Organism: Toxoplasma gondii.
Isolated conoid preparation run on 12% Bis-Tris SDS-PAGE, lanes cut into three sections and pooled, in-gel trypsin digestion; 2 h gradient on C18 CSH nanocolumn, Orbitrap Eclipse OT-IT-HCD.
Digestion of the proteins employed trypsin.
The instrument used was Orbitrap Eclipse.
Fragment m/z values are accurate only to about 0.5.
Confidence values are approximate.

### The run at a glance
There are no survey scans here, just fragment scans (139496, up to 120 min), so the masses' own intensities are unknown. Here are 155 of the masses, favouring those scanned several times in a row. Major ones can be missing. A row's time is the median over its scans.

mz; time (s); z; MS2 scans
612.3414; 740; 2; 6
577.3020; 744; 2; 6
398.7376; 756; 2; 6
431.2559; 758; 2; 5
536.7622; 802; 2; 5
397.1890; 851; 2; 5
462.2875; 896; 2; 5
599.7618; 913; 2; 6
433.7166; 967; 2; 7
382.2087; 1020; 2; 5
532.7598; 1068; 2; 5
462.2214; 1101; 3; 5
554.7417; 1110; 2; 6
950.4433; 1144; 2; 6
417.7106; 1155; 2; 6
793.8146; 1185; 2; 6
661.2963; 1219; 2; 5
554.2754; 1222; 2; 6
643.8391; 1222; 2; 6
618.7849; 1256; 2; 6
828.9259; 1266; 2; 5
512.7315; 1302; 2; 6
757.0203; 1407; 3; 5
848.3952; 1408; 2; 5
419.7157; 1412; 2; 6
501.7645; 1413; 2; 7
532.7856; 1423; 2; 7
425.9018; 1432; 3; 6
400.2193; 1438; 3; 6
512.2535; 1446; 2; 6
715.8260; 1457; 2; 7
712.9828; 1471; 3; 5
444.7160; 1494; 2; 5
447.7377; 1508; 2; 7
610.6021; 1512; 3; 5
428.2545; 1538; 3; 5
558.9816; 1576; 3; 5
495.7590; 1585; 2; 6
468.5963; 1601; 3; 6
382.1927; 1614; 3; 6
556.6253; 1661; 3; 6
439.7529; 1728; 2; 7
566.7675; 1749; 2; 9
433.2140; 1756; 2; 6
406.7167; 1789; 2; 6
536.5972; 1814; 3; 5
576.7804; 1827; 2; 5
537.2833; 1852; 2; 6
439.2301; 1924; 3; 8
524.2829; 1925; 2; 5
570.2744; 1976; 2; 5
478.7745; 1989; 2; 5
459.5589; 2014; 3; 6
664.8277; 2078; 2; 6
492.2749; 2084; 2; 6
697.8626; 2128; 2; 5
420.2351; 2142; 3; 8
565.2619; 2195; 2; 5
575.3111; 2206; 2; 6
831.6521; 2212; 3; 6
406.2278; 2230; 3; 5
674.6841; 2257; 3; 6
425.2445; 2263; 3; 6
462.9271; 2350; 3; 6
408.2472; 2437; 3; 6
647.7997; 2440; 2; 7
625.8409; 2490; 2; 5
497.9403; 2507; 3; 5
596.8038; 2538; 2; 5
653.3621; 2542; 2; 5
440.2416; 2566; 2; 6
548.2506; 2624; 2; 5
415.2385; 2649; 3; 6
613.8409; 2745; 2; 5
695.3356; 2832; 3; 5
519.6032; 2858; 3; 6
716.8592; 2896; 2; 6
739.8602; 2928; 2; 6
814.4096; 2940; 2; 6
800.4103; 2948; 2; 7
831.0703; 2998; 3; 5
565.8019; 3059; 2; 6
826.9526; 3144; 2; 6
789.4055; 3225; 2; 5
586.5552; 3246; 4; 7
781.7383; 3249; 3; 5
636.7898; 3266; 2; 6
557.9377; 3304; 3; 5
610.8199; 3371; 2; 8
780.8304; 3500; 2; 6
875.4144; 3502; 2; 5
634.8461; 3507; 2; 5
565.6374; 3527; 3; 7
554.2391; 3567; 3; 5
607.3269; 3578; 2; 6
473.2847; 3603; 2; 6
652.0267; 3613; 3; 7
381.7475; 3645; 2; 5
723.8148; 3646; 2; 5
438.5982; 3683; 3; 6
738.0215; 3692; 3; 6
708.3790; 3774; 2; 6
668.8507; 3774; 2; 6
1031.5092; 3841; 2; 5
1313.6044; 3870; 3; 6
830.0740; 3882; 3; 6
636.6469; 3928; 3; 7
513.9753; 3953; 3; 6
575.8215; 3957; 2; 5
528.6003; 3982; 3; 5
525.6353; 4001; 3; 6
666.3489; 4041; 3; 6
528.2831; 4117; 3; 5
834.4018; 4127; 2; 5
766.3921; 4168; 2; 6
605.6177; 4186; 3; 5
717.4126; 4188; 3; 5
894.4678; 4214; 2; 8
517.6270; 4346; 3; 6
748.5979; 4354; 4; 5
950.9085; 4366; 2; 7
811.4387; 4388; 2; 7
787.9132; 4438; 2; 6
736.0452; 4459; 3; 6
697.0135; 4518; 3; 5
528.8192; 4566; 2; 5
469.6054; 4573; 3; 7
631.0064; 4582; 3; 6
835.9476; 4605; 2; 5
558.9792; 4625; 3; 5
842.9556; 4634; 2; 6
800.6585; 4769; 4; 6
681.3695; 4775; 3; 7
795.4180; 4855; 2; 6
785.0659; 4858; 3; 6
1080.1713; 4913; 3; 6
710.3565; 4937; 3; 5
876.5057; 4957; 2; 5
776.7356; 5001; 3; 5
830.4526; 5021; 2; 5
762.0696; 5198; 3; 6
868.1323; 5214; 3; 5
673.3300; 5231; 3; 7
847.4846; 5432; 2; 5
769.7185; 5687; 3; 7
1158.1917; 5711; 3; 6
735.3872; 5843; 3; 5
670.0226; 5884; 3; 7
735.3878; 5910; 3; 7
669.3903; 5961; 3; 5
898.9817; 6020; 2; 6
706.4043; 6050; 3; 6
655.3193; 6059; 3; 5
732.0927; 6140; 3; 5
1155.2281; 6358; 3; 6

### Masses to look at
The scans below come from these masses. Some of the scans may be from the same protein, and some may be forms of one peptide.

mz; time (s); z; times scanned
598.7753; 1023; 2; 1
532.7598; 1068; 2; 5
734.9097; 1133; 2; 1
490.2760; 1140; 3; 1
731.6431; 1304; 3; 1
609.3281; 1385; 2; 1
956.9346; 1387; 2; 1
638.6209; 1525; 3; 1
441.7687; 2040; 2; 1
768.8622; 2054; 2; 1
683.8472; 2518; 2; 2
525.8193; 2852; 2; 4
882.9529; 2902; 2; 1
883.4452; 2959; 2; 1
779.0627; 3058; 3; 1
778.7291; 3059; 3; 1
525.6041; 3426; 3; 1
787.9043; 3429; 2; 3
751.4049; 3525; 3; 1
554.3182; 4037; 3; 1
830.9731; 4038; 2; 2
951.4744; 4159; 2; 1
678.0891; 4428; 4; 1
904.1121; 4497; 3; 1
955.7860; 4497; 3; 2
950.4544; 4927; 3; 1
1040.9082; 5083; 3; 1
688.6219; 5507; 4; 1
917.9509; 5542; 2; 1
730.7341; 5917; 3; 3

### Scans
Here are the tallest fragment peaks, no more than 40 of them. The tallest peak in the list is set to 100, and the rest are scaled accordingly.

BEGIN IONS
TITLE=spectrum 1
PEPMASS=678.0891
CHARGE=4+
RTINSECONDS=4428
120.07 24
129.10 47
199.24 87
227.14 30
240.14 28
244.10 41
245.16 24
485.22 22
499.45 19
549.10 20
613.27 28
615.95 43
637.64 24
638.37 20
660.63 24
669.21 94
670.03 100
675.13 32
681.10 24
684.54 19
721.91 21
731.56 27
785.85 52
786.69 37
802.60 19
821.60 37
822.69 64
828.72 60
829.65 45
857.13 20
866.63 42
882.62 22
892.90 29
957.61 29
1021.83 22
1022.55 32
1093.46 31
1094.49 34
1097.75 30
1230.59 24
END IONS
Ion assignments: 1022.55 [y_9]; 1093.46 [y_10]; 1230.59 [y_11]; 615.95 [y_11^2]; 721.91 [y_13^2]; 785.85 [y_15^2]; 821.60 [y_16^2]; 857.13 [y_17^2]; 892.90 [y_18^2]; 638.37 [y_19^3]; 681.10 [y_20^3]; 828.72 [y_24^3]; 227.14 [b_2]; 485.22 [b_4]; 731.56 [b_15-H2O^2]; 199.24 [a_2]; 499.45 [b_9^2 or y_14-H2O^3]
Possible identities:
* LIEEALKEAAAGAIVHASDNGDEETR, probability 90%

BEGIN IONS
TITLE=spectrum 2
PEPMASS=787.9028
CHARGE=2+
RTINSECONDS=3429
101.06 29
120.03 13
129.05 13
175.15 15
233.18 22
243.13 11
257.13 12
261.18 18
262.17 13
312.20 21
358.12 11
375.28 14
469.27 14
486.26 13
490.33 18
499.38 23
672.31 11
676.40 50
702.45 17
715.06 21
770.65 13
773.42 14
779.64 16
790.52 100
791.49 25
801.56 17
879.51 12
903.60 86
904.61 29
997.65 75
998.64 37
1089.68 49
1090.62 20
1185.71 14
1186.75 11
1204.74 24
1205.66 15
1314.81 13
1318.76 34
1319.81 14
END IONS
Ion assignments: 175.15 [y_1]; 312.20 [y_2]; 702.45 [y_5]; 801.56 [y_6]; 997.65 [y_8]; 499.38 [y_8^2]; 1185.71 [y_10]; 1314.81 [y_11]; 261.18 [b_2]; 243.13 [b_2-H2O]; 233.18 [a_2]; 120.03 [immonium F]; 998.64 [y_8 M+1]; 1186.75 [y_10 M+1]
Possible identities:
* IFESTPVVQFDHR, probability 99%

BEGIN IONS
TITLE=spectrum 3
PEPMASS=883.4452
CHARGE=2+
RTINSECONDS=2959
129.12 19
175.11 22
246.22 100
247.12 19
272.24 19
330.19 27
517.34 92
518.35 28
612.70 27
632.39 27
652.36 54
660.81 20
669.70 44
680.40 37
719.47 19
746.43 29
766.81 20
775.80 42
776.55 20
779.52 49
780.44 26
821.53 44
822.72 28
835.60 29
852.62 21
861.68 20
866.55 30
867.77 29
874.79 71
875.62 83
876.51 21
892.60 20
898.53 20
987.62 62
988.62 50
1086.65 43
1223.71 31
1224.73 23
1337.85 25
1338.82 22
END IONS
Ion assignments: 175.11 [y_1]; 246.22 [y_2]; 517.34 [y_5]; 632.39 [y_6]; 746.43 [y_7]; 987.62 [y_9]; 1086.65 [y_10]; 1223.71 [y_11]; 612.70 [y_11^2]; 1337.85 [y_12]; 669.70 [y_12^2]; 775.80 [y_14^2]; 330.19 [b_3]; 680.40 [b_6]; 779.52 [b_7]; 892.60 [b_8]; 874.79 [p-H2O^2]; 518.35 [y_5 M+1]; 780.44 [b_7 M+1]; 1224.73 [y_11 M+1]; 1338.82 [y_12 M+1]
Possible identities:
* TDIVNHVLQNN[+0.9840]GVDAR, probability 95%

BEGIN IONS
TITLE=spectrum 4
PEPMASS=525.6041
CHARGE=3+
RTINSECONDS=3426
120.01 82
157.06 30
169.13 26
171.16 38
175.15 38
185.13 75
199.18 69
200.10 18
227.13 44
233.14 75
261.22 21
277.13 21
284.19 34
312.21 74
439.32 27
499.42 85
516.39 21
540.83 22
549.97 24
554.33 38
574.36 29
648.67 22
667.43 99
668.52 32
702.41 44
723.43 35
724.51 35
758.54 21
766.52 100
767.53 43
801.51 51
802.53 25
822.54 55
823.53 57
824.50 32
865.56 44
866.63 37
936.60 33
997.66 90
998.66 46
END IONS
Same neutral mass as scan 2, in a different charge state and at about the same time. The peaks in common include scan 2's b_2, y_1, y_2, y_5, y_6, y_8 and y_8^2.
Ion assignments: 175.15 [y_1]; 312.21 [y_2]; 574.36 [y_4]; 702.41 [y_5]; 801.51 [y_6]; 997.66 [y_8]; 499.42 [y_8^2]; 549.97 [y_9^2]; 439.32 [y_11^3]; 261.22 [b_2]; 540.83 [y_9-H2O^2]; 233.14 [a_2]; 157.06 [y_2^2 or y_1-H2O]; 120.01 [immonium F]; 802.53 [y_6 M+1]; 998.66 [y_8 M+1]
Possible identities:
* IFESTPVVQFDHR, probability 99%

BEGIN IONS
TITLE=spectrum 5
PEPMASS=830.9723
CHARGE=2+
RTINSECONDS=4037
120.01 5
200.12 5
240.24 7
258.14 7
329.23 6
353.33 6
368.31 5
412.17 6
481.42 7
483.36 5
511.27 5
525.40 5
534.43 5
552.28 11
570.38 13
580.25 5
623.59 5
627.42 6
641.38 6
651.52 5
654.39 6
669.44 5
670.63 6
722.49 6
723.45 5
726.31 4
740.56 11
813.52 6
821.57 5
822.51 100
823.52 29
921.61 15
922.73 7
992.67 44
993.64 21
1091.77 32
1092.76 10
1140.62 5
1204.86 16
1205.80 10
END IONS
Ion assignments: 654.39 [y_6]; 822.51 [y_8]; 921.61 [y_9]; 992.67 [y_10]; 1091.77 [y_11]; 1204.86 [y_12]; 258.14 [b_3]; 329.23 [b_4]; 570.38 [b_6]; 669.44 [b_7]; 740.56 [b_8]; 1205.80 [b_13]; 240.24 [b_3-H2O]; 552.28 [b_6-H2O]; 651.52 [b_7-H2O]; 722.49 [b_8-H2O]; 821.57 [b_9-H2O]; 823.52 [y_8 M+1]; 922.73 [y_9 M+1]; 993.64 [y_10 M+1]; 1092.76 [y_11 M+1]
Possible identities:
* ASVAQLVAVPAPTPSPR, probability 99%

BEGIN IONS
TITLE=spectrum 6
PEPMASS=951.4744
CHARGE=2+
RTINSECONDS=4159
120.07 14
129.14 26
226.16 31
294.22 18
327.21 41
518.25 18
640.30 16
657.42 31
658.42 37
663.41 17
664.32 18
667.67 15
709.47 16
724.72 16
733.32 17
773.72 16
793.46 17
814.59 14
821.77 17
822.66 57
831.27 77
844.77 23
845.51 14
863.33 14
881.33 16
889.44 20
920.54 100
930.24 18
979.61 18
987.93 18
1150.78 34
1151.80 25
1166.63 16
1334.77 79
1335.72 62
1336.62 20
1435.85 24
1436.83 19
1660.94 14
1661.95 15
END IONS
Ion assignments: 664.32 [y_5]; 793.46 [y_6]; 979.61 [y_7]; 1334.77 [y_10]; 1435.85 [y_11]; 1660.94 [y_13]; 831.27 [y_13^2]; 709.47 [y_11-H2O^2]; 773.72 [y_12-H2O^2]; 120.07 [immonium F]; 1335.72 [y_10 M+1]; 1436.83 [y_11 M+1]; 1661.95 [y_13 M+1]
Possible identities:
* KLPQTPEEWEVEFNR, probability 90%

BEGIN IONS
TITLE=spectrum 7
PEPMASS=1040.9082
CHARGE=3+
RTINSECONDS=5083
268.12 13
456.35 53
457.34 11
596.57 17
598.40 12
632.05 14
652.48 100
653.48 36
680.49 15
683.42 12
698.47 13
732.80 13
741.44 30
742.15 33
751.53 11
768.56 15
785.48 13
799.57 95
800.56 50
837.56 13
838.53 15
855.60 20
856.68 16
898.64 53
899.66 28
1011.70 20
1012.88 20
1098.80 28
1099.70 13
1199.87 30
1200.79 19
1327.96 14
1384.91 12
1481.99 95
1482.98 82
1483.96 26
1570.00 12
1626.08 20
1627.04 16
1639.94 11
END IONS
Ion assignments: 456.35 [y_4]; 652.48 [y_6]; 799.57 [y_7]; 898.64 [y_8]; 1011.70 [y_9]; 1098.80 [y_10]; 1199.87 [y_11]; 1327.96 [y_13]; 1384.91 [y_14]; 1481.99 [y_15]; 741.44 [y_15^2]; 1626.08 [y_17]; 598.40 [b_5]; 768.56 [b_7]; 855.60 [b_8]; 1639.94 [b_18]; 680.49 [b_6-NH3]; 751.53 [b_7-NH3]; 837.56 [b_8-H2O]; 838.53 [b_8-NH3]; 596.57 [b_12-H2O^2]; 457.34 [y_4 M+1]; 653.48 [y_6 M+1]; 800.56 [y_7 M+1]; 899.66 [y_8 M+1]; 1099.70 [y_10 M+1]; 1200.79 [y_11 M+1]; 1482.98 [y_15 M+1]; 1627.04 [y_17 M+1]
Possible identities:
* QLKEVVASPVASASGAGSPGGATSLVFPVPIAR, probability 90%

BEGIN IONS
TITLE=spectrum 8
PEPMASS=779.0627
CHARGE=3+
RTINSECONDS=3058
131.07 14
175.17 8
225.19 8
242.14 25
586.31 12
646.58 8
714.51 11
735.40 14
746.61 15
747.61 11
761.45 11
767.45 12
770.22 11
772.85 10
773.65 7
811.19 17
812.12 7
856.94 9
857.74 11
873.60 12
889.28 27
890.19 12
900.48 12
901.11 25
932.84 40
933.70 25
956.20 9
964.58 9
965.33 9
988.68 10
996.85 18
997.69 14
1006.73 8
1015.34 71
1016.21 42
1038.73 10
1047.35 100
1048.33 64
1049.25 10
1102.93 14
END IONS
Ion assignments: 175.17 [y_1]; 586.31 [y_6]; 873.60 [y_9]; 646.58 [y_12^2]; 746.61 [y_14^2]; 811.19 [y_15^2]; 889.28 [y_17^2]; 932.84 [y_18^2]; 996.85 [y_19^2]; 1047.35 [y_20^2]; 242.14 [b_2]; 714.51 [b_7]; 225.19 [b_2-NH3]; 988.68 [y_10 or b_19^2]; 772.85 [p-H2O^3]
Possible identities:
* IQTQSGVESIRM[+15.9949]DGTEGVAAIR with an M+1 precursor, probability 99%

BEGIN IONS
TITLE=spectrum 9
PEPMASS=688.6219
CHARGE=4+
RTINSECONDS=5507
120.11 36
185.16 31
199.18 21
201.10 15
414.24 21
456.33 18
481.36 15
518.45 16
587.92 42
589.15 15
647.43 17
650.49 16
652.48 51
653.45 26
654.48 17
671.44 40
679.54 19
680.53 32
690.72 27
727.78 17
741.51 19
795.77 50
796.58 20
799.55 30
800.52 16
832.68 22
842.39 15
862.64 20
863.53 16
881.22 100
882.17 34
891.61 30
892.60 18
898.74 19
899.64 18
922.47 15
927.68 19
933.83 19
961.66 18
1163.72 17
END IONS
Compared with scan 7, the neutral mass is about 369.24 Da lighter. Shared peaks include scan 7's y_4, y_6, y_7 and y_8.
Ion assignments: 456.33 [y_4]; 652.48 [y_6]; 799.55 [y_7]; 898.74 [y_8]; 927.68 [b_22^2]; 201.10 [a_2]; 741.51 [y_15^2 or b_18^2]; 120.11 [immonium F]; 653.45 [y_6 M+1]; 800.52 [y_7 M+1]
Possible identities:
* EVVASPVASASGAGSPGGATSLVFPVPIAR, probability 60%

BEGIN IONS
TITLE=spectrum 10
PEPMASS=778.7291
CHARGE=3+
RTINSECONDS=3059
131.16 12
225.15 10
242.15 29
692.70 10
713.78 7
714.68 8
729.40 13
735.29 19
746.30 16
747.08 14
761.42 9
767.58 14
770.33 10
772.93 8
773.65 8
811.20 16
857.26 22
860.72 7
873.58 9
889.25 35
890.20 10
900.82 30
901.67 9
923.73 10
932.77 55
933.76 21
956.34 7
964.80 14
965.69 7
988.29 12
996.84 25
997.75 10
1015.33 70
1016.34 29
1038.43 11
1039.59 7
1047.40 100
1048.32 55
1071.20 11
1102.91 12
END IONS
Ion assignments: 873.58 [y_9]; 746.30 [y_14^2]; 811.20 [y_15^2]; 860.72 [y_16^2]; 889.25 [y_17^2]; 932.77 [y_18^2]; 996.84 [y_19^2]; 1047.40 [y_20^2]; 242.15 [b_2]; 714.68 [b_7]; 225.15 [b_2-NH3]; 772.93 [p-H2O^3]
Possible identities:
* IQTQSGVESIRM[+15.9949]DGTEGVAAIR, probability 90%

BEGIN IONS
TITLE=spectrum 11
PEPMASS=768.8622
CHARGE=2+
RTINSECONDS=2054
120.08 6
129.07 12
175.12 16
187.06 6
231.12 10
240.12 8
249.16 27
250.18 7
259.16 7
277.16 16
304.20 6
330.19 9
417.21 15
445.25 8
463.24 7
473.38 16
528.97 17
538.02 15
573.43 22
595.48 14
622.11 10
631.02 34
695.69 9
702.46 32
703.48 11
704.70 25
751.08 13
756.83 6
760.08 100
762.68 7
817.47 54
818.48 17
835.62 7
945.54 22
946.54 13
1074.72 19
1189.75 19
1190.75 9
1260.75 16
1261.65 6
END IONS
Ion assignments: 175.12 [y_1]; 304.20 [y_2]; 417.21 [y_3]; 573.43 [y_5]; 702.46 [y_6]; 817.47 [y_7]; 945.54 [y_8]; 473.38 [y_8^2]; 1074.72 [y_9]; 538.02 [y_9^2]; 1189.75 [y_10]; 595.48 [y_10^2]; 1260.75 [y_11]; 631.02 [y_11^2]; 704.70 [y_12^2]; 277.16 [b_2]; 463.24 [b_4]; 528.97 [y_9-H2O^2]; 622.11 [y_11-H2O^2]; 259.16 [b_2-H2O]; 330.19 [b_3-H2O]; 445.25 [b_4-H2O]; 249.16 [a_2]; 760.08 [p-H2O^2]; 120.08 [immonium F]; 703.48 [y_6 M+1]; 818.48 [y_7 M+1]; 946.54 [y_8 M+1]; 1190.75 [y_10 M+1]; 1261.65 [y_11 M+1]
Possible identities:
* EFADEKDEGVLER, probability 99%

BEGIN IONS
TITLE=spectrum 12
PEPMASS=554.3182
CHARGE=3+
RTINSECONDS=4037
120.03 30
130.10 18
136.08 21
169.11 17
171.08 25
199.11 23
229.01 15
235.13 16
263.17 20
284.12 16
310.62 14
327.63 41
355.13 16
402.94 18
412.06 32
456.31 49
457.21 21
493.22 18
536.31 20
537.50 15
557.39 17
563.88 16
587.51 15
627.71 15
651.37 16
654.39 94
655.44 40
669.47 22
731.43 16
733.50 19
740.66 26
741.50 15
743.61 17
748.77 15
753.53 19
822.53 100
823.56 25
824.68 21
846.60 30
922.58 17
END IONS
The same neutral mass as scan 5, at another charge and at about the same time. Shared peaks include scan 5's b_7, y_6 and y_8.
Ion assignments: 456.31 [y_4]; 557.39 [y_5]; 654.39 [y_6]; 327.63 [y_6^2]; 822.53 [y_8]; 412.06 [y_8^2]; 669.47 [b_7]; 655.44 [y_6 M+1]; 823.56 [y_8 M+1]
Possible identities:
* ASVAQLVAVPAPTPSPR, probability 90%

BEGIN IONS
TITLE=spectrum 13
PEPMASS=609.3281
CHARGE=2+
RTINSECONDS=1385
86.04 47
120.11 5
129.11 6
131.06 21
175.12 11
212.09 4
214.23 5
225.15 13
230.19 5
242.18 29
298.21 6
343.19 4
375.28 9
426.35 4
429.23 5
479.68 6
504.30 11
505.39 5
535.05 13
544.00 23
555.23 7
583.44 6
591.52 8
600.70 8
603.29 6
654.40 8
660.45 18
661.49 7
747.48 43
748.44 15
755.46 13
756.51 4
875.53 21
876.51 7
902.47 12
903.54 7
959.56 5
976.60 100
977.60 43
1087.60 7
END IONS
Ion assignments: 175.12 [y_1]; 375.28 [y_3]; 504.30 [y_4]; 603.29 [y_5]; 660.45 [y_6]; 747.48 [y_7]; 875.53 [y_8]; 976.60 [y_9]; 242.18 [b_2]; 343.19 [b_3]; 429.23 [y_8-H2O^2]; 959.56 [y_9-NH3]; 1087.60 [y_10-NH3]; 544.00 [y_10-H2O^2]; 225.15 [b_2-NH3]; 214.23 [a_2]; 902.47 [a_9]; 505.39 [y_4 M+1]; 661.49 [y_6 M+1]; 748.44 [y_7 M+1]; 876.51 [y_8 M+1]; 977.60 [y_9 M+1]
Possible identities:
* IQTQSGVESIR, probability 99%

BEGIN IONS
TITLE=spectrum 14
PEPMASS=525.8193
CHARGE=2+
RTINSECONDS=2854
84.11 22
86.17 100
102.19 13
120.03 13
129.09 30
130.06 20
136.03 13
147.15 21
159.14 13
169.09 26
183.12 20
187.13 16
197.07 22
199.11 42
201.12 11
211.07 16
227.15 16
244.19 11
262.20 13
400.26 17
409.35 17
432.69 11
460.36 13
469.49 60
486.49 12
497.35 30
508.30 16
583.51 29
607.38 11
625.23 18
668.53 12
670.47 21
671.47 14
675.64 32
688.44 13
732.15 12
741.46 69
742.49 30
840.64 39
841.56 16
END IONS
Ion assignments: 486.49 [y_4]; 583.51 [y_5]; 670.47 [y_6]; 741.46 [y_7]; 840.64 [y_8]; 469.49 [y_9^2]; 211.07 [b_2]; 183.12 [a_2]; 742.49 [y_7 M+1]; 841.56 [y_8 M+1]
Possible identities:
* LPVASPTLPR, probability 99%

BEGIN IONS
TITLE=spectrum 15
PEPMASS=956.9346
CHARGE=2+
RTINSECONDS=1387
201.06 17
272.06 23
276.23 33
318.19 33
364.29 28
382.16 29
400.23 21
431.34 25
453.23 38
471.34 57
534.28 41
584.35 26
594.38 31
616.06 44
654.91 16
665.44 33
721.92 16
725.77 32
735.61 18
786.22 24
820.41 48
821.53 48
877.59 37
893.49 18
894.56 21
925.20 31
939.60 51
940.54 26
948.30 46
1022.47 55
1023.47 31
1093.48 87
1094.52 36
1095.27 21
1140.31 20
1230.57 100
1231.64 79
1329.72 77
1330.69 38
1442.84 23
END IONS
Compared with scan 1, this peptide measures about 796.47 Da lighter. The peaks in common include scan 1's y_9, y_10, y_11, y_11^2, y_13^2, y_15^2 and y_16^2.
Ion assignments: 276.23 [y_2]; 534.28 [y_4]; 820.41 [y_7]; 1022.47 [y_9]; 1093.48 [y_10]; 1230.57 [y_11]; 616.06 [y_11^2]; 1329.72 [y_12]; 1442.84 [y_13]; 721.92 [y_13^2]; 786.22 [y_15^2]; 821.53 [y_16^2]; 201.06 [b_2]; 272.06 [b_3]; 400.23 [b_5]; 471.34 [b_6]; 584.35 [b_7]; 382.16 [b_5-H2O]; 453.23 [b_6-H2O]; 665.44 [b_8-H2O or y_12^2]; 948.30 [p-H2O^2]; 1023.47 [y_9 M+1]; 1094.52 [y_10 M+1]; 1231.64 [y_11 M+1]; 1330.69 [y_12 M+1]
Possible identities:
* EAAAGAIVHASDNGDEETR, probability 99%

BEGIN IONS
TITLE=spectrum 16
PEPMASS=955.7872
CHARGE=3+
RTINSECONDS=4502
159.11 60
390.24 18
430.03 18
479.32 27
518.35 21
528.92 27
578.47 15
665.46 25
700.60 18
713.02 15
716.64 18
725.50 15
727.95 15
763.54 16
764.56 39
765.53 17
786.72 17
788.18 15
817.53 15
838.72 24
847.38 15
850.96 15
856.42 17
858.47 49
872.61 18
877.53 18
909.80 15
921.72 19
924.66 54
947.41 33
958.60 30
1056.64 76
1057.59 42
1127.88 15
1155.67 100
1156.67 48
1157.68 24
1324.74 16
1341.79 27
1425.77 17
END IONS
Ion assignments: 390.24 [y_4]; 518.35 [y_6]; 665.46 [y_7]; 764.56 [y_8]; 877.53 [y_9]; 858.47 [b_7]; 430.03 [b_7^2]; 479.32 [b_8^2]; 1056.64 [b_9]; 528.92 [b_9^2]; 1155.67 [b_10]; 578.47 [b_10^2]; 1341.79 [b_11]; 921.72 [b_16^2]; 725.50 [b_6-H2O]; 1324.74 [y_13 or b_24^2]; 159.11 [immonium W]; 765.53 [y_8 M+1]; 1057.59 [b_9 M+1]; 1156.67 [b_10 M+1]
Possible identities:
* RVEEDNDVVVWAEGNEM[+15.9949]IVM[+15.9949]GATAAK, probability 99%

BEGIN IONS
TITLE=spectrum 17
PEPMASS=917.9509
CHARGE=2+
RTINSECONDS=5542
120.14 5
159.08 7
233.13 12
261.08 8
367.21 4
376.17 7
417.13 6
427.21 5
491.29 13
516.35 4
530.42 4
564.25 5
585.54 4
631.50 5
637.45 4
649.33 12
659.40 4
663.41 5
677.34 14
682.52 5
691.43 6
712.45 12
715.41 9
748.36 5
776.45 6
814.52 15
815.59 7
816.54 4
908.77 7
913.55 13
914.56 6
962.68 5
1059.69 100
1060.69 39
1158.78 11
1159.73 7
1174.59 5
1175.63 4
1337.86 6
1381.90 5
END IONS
Ion assignments: 637.45 [y_5]; 962.68 [y_8]; 1059.69 [y_9]; 530.42 [y_9^2]; 1158.78 [y_10]; 261.08 [b_2]; 376.17 [b_3]; 491.29 [b_4]; 677.34 [b_5]; 776.45 [b_6]; 659.40 [b_5-H2O]; 120.14 [a_1]; 233.13 [a_2]; 649.33 [a_5]; 748.36 [a_6]; 159.08 [immonium W]; 1060.69 [y_9 M+1]; 1159.73 [y_10 M+1]
Possible identities:
* M[+15.9949]IDDWVPPEVYEVVK, probability 99%

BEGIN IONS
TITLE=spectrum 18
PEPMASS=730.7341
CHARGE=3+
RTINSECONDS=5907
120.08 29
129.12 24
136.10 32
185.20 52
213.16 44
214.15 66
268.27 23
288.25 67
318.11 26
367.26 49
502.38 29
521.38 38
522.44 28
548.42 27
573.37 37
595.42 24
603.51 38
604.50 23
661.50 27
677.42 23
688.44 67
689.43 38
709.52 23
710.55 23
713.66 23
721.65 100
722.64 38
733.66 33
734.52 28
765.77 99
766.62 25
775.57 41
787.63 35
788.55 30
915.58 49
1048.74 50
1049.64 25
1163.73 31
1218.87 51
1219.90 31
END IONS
Ion assignments: 288.25 [y_2]; 573.37 [y_5]; 688.44 [y_6]; 787.63 [y_7]; 915.58 [y_8]; 1163.73 [y_10]; 765.77 [y_14^2]; 213.16 [b_2]; 548.42 [b_5]; 661.50 [b_6]; 185.20 [a_2]; 136.10 [immonium Y]; 689.43 [y_6 M+1]
Possible identities:
* LVYTALPGIVTM[+15.9949]QVDGLDIR, probability 90%

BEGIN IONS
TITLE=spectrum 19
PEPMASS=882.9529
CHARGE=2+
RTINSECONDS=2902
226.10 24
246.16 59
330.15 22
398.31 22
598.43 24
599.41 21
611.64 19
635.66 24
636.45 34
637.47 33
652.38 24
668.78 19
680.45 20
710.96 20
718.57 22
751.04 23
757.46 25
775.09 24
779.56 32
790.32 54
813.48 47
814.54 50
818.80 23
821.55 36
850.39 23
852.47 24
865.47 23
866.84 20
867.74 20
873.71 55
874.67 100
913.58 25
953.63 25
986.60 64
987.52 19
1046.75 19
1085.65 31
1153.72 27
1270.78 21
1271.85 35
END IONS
Relative to scan 3, the neutral mass is about 0.98 Da lighter. The peaks in common include that scan's b_3, b_6, b_7 and y_2.
Ion assignments: 246.16 [y_2]; 986.60 [y_9]; 1085.65 [y_10]; 668.78 [y_12^2]; 718.57 [y_13^2]; 775.09 [y_14^2]; 330.15 [b_3]; 680.45 [b_6]; 779.56 [b_7]; 652.38 [a_6]; 987.52 [y_9 M+1]
Possible identities:
* TDIVNHVLQNNGVDAR, probability 99%

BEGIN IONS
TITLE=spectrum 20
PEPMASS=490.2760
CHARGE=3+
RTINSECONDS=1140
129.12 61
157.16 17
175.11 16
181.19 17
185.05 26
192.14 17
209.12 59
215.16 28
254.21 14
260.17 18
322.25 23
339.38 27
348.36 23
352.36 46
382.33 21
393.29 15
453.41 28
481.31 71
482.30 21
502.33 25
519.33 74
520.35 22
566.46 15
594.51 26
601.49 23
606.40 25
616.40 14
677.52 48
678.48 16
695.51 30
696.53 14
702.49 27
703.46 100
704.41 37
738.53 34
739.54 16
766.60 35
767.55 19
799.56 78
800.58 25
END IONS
Ion assignments: 519.33 [y_5]; 606.40 [y_6]; 703.46 [y_7]; 352.36 [y_7^2]; 254.21 [b_2]; 382.33 [b_3]; 481.31 [b_4]; 594.51 [b_5]; 695.51 [b_6]; 348.36 [b_6^2]; 766.60 [b_7]; 502.33 [y_5-NH3]; 677.52 [b_6-H2O]; 453.41 [a_4]; 566.46 [a_5]; 129.12 [a_1 or y_1-H2O]; 482.30 [b_4 M+1]; 520.35 [y_5 M+1]; 696.53 [b_6 M+1]; 704.41 [y_7 M+1]; 767.55 [b_7 M+1]
Possible identities:
* RPQVITAPSPSSTK, probability 99%

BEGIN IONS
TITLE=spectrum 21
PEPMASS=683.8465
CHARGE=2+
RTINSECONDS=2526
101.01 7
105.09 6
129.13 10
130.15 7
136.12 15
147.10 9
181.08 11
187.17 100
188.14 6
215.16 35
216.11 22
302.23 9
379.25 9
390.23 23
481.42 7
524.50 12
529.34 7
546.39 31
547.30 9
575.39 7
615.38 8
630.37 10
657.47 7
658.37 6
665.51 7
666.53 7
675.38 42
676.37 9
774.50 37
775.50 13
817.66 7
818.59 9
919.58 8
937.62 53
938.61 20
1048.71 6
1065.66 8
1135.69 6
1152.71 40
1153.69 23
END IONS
Ion assignments: 147.10 [y_1]; 390.23 [y_3]; 546.39 [y_5]; 675.38 [y_6]; 774.50 [y_7]; 937.62 [y_8]; 1065.66 [y_9]; 1152.71 [y_10]; 215.16 [b_2]; 302.23 [b_3]; 129.13 [y_1-H2O]; 529.34 [y_5-NH3]; 657.47 [y_6-H2O]; 919.58 [y_8-H2O]; 524.50 [y_9-H2O^2]; 1135.69 [y_10-NH3]; 575.39 [b_5-H2O]; 187.17 [a_2]; 136.12 [immonium Y]; 547.30 [y_5 M+1]; 676.37 [y_6 M+1]; 775.50 [y_7 M+1]; 938.61 [y_8 M+1]; 1153.69 [y_10 M+1]
Possible identities:
* TLSQYVEGVNEK, probability 99%

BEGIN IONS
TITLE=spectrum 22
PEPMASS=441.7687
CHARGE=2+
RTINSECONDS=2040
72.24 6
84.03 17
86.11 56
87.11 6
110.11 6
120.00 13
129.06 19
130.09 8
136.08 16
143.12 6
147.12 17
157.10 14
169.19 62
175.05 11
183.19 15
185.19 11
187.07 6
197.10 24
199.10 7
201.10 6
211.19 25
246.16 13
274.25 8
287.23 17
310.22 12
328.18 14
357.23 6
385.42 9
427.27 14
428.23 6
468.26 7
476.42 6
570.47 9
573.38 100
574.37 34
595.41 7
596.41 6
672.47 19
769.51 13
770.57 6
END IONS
Ion assignments: 147.12 [y_1]; 246.16 [y_2]; 476.42 [y_4]; 573.38 [y_5]; 287.23 [y_5^2]; 672.47 [y_6]; 769.51 [y_7]; 385.42 [y_7^2]; 211.19 [b_2]; 310.22 [b_3]; 129.06 [y_1-H2O]; 357.23 [y_3-H2O]; 183.19 [a_2]; 72.24 [immonium V]; 574.37 [y_5 M+1]; 770.57 [y_7 M+1]
Possible identities:
* LPVPTEVK, probability 99%

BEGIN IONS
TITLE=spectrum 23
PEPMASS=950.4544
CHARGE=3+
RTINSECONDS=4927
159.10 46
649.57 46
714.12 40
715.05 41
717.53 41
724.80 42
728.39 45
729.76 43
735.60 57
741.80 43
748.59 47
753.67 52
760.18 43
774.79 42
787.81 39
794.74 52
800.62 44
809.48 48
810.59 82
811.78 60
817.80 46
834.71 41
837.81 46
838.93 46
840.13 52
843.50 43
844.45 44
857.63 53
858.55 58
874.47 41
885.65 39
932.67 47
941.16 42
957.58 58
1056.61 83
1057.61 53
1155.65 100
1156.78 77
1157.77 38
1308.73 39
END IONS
Compared with scan 16, the neutral mass is about 16.00 Da lighter. Shared peaks include scan 16's b_7, b_9 and b_10. Shifted by that mass: that scan's y_7 to 649.57, y_8 to 748.59.
Ion assignments: 649.57 [y_7]; 748.59 [y_8]; 1308.73 [y_13]; 858.55 [b_7]; 957.58 [b_8]; 1056.61 [b_9]; 1155.65 [b_10]; 159.10 [immonium W]; 1057.61 [b_9 M+1]; 1156.78 [b_10 M+1]
Possible identities:
* RVEEDNDVVVWAEGNEM[+15.9949]IVMGATAAK, probability 85%

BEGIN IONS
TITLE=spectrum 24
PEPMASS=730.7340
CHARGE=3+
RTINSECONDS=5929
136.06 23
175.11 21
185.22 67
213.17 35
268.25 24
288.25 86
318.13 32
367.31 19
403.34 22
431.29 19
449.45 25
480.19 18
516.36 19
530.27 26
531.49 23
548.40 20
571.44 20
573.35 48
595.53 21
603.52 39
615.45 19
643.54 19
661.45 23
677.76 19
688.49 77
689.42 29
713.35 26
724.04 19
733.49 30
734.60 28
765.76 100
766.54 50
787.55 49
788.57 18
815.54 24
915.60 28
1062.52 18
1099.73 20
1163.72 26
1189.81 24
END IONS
The same precursor as scan 18 and at about the same time. Shared peaks include scan 18's b_6, y_2, y_5, y_6, y_7, y_8, y_10 and y_14^2.
Ion assignments: 175.11 [y_1]; 288.25 [y_2]; 403.34 [y_3]; 516.36 [y_4]; 573.35 [y_5]; 688.49 [y_6]; 787.55 [y_7]; 915.60 [y_8]; 1062.52 [y_9]; 1163.72 [y_10]; 765.76 [y_14^2]; 213.17 [b_2]; 548.40 [b_5]; 661.45 [b_6]; 815.54 [b_8]; 643.54 [b_6-H2O]; 185.22 [a_2]; 136.06 [immonium Y]; 689.42 [y_6 M+1]; 788.57 [y_7 M+1]
Possible identities:
* LVYTALPGIVTM[+15.9949]QVDGLDIR, probability 99%

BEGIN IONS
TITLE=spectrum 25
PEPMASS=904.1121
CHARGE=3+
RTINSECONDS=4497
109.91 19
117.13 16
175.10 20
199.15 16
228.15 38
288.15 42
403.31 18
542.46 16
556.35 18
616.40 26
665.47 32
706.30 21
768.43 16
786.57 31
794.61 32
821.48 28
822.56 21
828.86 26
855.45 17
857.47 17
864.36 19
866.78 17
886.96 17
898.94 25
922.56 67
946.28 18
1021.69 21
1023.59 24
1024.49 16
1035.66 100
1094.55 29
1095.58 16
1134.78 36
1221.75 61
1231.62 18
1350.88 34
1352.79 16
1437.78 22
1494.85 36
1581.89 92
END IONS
Against scan 1, this peptide measures about 0.99 Da heavier. Recurring here: that scan's y_11^2, y_17^2 and y_24^3.
Ion assignments: 175.10 [y_1]; 706.30 [y_6]; 821.48 [y_7]; 1023.59 [y_9]; 1094.55 [y_10]; 1231.62 [y_11]; 616.40 [y_11^2]; 786.57 [y_15^2]; 857.47 [y_17^2]; 1021.69 [y_20^2]; 828.86 [y_24^3]; 866.78 [y_25^3]; 556.35 [b_5]; 199.15 [a_2]; 109.91 [immonium H]; 1024.49 [y_9 M+1]; 1095.58 [y_10 M+1]
Possible identities:
* LIEEALKEAAAGAIVHASDN[+0.9840]GDEETR, probability 85%

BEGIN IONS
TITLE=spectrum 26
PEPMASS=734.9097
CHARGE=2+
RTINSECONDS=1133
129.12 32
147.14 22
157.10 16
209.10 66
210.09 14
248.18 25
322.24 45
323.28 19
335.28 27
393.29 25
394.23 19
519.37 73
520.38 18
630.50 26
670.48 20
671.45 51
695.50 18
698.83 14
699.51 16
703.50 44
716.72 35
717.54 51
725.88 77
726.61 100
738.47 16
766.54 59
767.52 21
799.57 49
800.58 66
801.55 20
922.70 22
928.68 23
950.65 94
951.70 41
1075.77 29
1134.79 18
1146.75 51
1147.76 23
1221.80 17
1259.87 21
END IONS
Same neutral mass as scan 20, at another charge and at about the same time. The peaks in common include that scan's b_6, b_7, y_5 and y_7.
Ion assignments: 147.14 [y_1]; 248.18 [y_2]; 335.28 [y_3]; 519.37 [y_5]; 703.50 [y_7]; 695.50 [b_6]; 766.54 [b_7]; 950.65 [b_9]; 1134.79 [b_11]; 1221.80 [b_12]; 129.12 [a_1]; 725.88 [p-H2O^2]; 520.38 [y_5 M+1]; 767.52 [b_7 M+1]; 951.70 [b_9 M+1]
Possible identities:
* RPQVITAPSPSSTK, probability 90%

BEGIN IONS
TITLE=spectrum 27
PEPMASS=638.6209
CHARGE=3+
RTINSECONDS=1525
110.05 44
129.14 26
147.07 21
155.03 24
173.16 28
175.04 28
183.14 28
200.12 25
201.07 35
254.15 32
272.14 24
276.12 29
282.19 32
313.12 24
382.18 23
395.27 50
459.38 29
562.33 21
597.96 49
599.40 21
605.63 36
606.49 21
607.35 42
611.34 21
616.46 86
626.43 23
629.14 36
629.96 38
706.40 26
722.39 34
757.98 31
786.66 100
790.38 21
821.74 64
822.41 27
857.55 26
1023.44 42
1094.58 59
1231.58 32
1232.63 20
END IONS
Compared with scan 15, this peptide measures about 0.99 Da heavier. The peaks in common include that scan's b_2, b_3, y_2, y_11^2, y_13^2, y_15^2 and y_16^2.
Ion assignments: 175.04 [y_1]; 276.12 [y_2]; 706.40 [y_6]; 1023.44 [y_9]; 1094.58 [y_10]; 1231.58 [y_11]; 616.46 [y_11^2]; 722.39 [y_13^2]; 757.98 [y_14^2]; 786.66 [y_15^2]; 821.74 [y_16^2]; 857.55 [y_17^2]; 201.07 [b_2]; 272.14 [b_3]; 183.14 [b_2-H2O]; 254.15 [b_3-H2O]; 382.18 [b_5-H2O]; 173.16 [a_2]; 110.05 [immonium H]; 1232.63 [y_11 M+1]
Possible identities:
* EAAAGAIVHASDN[+0.9840]GDEETR, probability 95%

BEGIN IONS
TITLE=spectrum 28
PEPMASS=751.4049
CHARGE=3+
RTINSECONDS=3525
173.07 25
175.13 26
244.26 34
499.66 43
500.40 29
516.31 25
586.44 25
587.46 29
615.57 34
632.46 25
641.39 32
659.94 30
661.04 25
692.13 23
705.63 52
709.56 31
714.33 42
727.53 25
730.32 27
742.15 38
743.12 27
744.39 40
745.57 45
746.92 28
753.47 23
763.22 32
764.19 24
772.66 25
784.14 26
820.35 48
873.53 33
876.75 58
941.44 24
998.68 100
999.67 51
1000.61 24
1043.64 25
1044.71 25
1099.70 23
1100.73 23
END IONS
Ion assignments: 175.13 [y_1]; 516.31 [y_5]; 587.46 [y_6]; 772.66 [y_8]; 998.68 [y_10]; 1099.70 [y_11]; 714.33 [y_14^2]; 763.22 [y_15^2]; 820.35 [y_16^2]; 876.75 [y_17^2]; 727.53 [b_8]; 709.56 [b_8-H2O]; 745.57 [p-H2O^3]; 999.67 [y_10 M+1]
Possible identities:
* GGSEGLLLVQQATPENAAAAAKR, probability 90%

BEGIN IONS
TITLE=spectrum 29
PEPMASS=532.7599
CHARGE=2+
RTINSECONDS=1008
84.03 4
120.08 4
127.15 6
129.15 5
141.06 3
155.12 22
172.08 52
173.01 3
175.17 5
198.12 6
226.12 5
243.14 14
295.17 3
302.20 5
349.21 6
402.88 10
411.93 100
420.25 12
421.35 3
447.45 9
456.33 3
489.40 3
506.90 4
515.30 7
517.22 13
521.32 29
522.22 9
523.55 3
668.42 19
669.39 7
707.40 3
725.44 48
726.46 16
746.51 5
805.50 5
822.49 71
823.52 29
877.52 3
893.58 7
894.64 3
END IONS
Ion assignments: 175.17 [y_1]; 349.21 [y_3]; 420.25 [y_4]; 521.32 [y_5]; 668.42 [y_6]; 725.44 [y_7]; 822.49 [y_8]; 411.93 [y_8^2]; 893.58 [y_9]; 447.45 [y_9^2]; 172.08 [b_2]; 243.14 [b_3]; 707.40 [y_7-H2O]; 805.50 [y_8-NH3]; 402.88 [y_8-H2O^2]; 155.12 [b_2-NH3]; 226.12 [b_3-NH3]; 120.08 [immonium F]; 421.35 [y_4 M+1]; 522.22 [y_5 M+1]; 669.39 [y_6 M+1]; 726.46 [y_7 M+1]; 823.52 [y_8 M+1]; 894.64 [y_9 M+1]
Possible identities:
* GNAPGFTASSR, probability 99%

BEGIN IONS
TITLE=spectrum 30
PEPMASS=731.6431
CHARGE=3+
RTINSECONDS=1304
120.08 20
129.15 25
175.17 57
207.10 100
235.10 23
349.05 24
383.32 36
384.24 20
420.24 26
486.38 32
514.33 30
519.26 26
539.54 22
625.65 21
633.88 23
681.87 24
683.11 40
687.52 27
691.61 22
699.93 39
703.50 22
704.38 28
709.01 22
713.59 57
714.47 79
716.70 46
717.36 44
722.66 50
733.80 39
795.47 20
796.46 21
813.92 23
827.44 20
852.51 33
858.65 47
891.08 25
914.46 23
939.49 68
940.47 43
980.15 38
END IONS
Ion assignments: 175.17 [y_1]; 795.47 [y_6]; 852.51 [y_7]; 939.49 [y_8]; 722.66 [y_12^2]; 858.65 [y_15^2]; 980.15 [y_17^2]; 235.10 [b_2]; 349.05 [b_3]; 699.93 [b_13^2]; 207.10 [a_2]; 120.08 [immonium F]; 940.47 [y_8 M+1]
Possible identities:
* SFNEGTNEM[+15.9949]EVSGPEHQER, probability 99%

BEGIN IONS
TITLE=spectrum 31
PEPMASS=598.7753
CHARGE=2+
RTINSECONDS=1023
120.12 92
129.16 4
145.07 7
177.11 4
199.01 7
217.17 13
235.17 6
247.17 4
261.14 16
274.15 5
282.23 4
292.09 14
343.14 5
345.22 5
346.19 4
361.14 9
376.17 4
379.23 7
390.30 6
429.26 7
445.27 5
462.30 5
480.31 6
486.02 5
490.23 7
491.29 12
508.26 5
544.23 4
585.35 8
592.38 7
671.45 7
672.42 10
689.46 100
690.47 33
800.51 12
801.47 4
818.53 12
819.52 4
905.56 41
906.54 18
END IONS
Ion assignments: 261.14 [y_2]; 390.30 [y_3]; 491.29 [y_4]; 592.38 [y_5]; 689.46 [y_6]; 345.22 [y_6^2]; 818.53 [y_7]; 905.56 [y_8]; 145.07 [b_2]; 292.09 [b_3]; 379.23 [b_4]; 508.26 [b_5]; 129.16 [y_1-H2O]; 671.45 [y_6-H2O]; 672.42 [y_6-NH3]; 800.51 [y_7-H2O]; 274.15 [b_3-H2O]; 361.14 [b_4-H2O]; 490.23 [b_5-H2O]; 480.31 [a_5]; 120.12 [immonium F]; 690.47 [y_6 M+1]; 819.52 [y_7 M+1]; 906.54 [y_8 M+1]
Possible identities:
* SGFSEPTTENK, probability 99%

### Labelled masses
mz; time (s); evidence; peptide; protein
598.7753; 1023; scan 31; SGFSEPTTENK; Putative cytochrome C oxidase assembly factor COX15 (A0A7J6K145)
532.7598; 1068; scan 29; GNAPGFTASSR; FUSE-binding protein 2 / KH-type splicing regulatory protein (A0A7J6JZ78)
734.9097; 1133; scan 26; RPQVITAPSPSSTK; Uncharacterized protein (S8F4N2)
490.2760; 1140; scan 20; RPQVITAPSPSSTK; Uncharacterized protein (S8F4N2)
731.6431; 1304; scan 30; SFNEGTNEM[+15.9949]EVSGPEHQER; Uncharacterized protein (A0A125YSL7)
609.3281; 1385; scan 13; IQTQSGVESIR; FUSE-binding protein 2 / KH-type splicing regulatory protein (A0A7J6JZ78)
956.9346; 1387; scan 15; EAAAGAIVHASDNGDEETR; FUSE-binding protein 2 / KH-type splicing regulatory protein (A0A7J6JZ78)
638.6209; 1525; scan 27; EAAAGAIVHASDN[+0.9840]GDEETR; FUSE-binding protein 2 / KH-type splicing regulatory protein (A0A7J6JZ78)
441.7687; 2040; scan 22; LPVPTEVK; Putative cytochrome C oxidase assembly factor COX15 (A0A7J6K145)
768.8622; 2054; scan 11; EFADEKDEGVLER; FUSE-binding protein 2 / KH-type splicing regulatory protein (A0A7J6JZ78)
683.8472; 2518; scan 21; TLSQYVEGVNEK; Uncharacterized protein (S8F4N2)
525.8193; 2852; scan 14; LPVASPTLPR; Uncharacterized protein (S8F4N2)
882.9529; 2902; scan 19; TDIVNHVLQNNGVDAR; Uncharacterized protein (S8F4N2)
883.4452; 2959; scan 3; TDIVNHVLQNN[+0.9840]GVDAR; Uncharacterized protein (S8F4N2)
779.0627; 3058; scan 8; IQTQSGVESIRM[+15.9949]DGTEGVAAIR with an M+1 precursor; FUSE-binding protein 2 / KH-type splicing regulatory protein (A0A7J6JZ78)
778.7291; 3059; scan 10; IQTQSGVESIRM[+15.9949]DGTEGVAAIR; FUSE-binding protein 2 / KH-type splicing regulatory protein (A0A7J6JZ78)
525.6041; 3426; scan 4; IFESTPVVQFDHR; Putative cytochrome C oxidase assembly factor COX15 (A0A7J6K145)
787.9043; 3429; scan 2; IFESTPVVQFDHR; Putative cytochrome C oxidase assembly factor COX15 (A0A7J6K145)
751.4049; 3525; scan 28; GGSEGLLLVQQATPENAAAAAKR; FUSE-binding protein 2 / KH-type splicing regulatory protein (A0A7J6JZ78)
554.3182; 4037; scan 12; ASVAQLVAVPAPTPSPR; Uncharacterized protein (S8F4N2)
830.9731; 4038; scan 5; ASVAQLVAVPAPTPSPR; Uncharacterized protein (S8F4N2)
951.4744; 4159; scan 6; KLPQTPEEWEVEFNR; Putative cytochrome C oxidase assembly factor COX15 (A0A7J6K145)
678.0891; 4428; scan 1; LIEEALKEAAAGAIVHASDNGDEETR; FUSE-binding protein 2 / KH-type splicing regulatory protein (A0A7J6JZ78)
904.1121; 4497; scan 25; LIEEALKEAAAGAIVHASDN[+0.9840]GDEETR; FUSE-binding protein 2 / KH-type splicing regulatory protein (A0A7J6JZ78)
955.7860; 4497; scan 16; RVEEDNDVVVWAEGNEM[+15.9949]IVM[+15.9949]GATAAK; FUSE-binding protein 2 / KH-type splicing regulatory protein (A0A7J6JZ78)
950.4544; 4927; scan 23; RVEEDNDVVVWAEGNEM[+15.9949]IVMGATAAK; FUSE-binding protein 2 / KH-type splicing regulatory protein (A0A7J6JZ78)
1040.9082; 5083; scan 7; QLKEVVASPVASASGAGSPGGATSLVFPVPIAR; FUSE-binding protein 2 / KH-type splicing regulatory protein (A0A7J6JZ78)
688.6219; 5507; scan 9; EVVASPVASASGAGSPGGATSLVFPVPIAR (uncertain); FUSE-binding protein 2 / KH-type splicing regulatory protein (A0A7J6JZ78), if the peptide is right
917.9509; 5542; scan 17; M[+15.9949]IDDWVPPEVYEVVK; Putative cytochrome C oxidase assembly factor COX15 (A0A7J6K145)
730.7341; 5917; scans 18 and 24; LVYTALPGIVTM[+15.9949]QVDGLDIR; Uncharacterized protein (S8F4N2)

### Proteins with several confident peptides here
- Scans 1, 7, 8, 10, 11, 13, 15, 16, 23, 25, 27, 28 and 29: 9 peptides of FUSE-binding protein 2 / KH-type splicing regulatory protein (TGRH88_055920, A0A7J6JZ78). These scans cover residues 420-445, 452-484, 511-533, 559-569, 744-756, 778-799 and 811-836 of its 941 residues. Scan 9 may belong here too.
- Scans 2, 4, 6, 17, 22 and 31: 5 peptides of Putative cytochrome C oxidase assembly factor COX15 (TGRH88_047530, A0A7J6K145). These scans cover residues 261-275, 356-366, 460-474, 479-491 and 511-518 of its 578 residues.
- Scans 3, 5, 12, 14, 18, 19, 20, 21, 24 and 26: 6 peptides of Uncharacterized protein (TGME49_239800, S8F4N2). These scans cover residues 11-22, 41-56, 67-86, 176-202 and 284-297 of its 309 residues.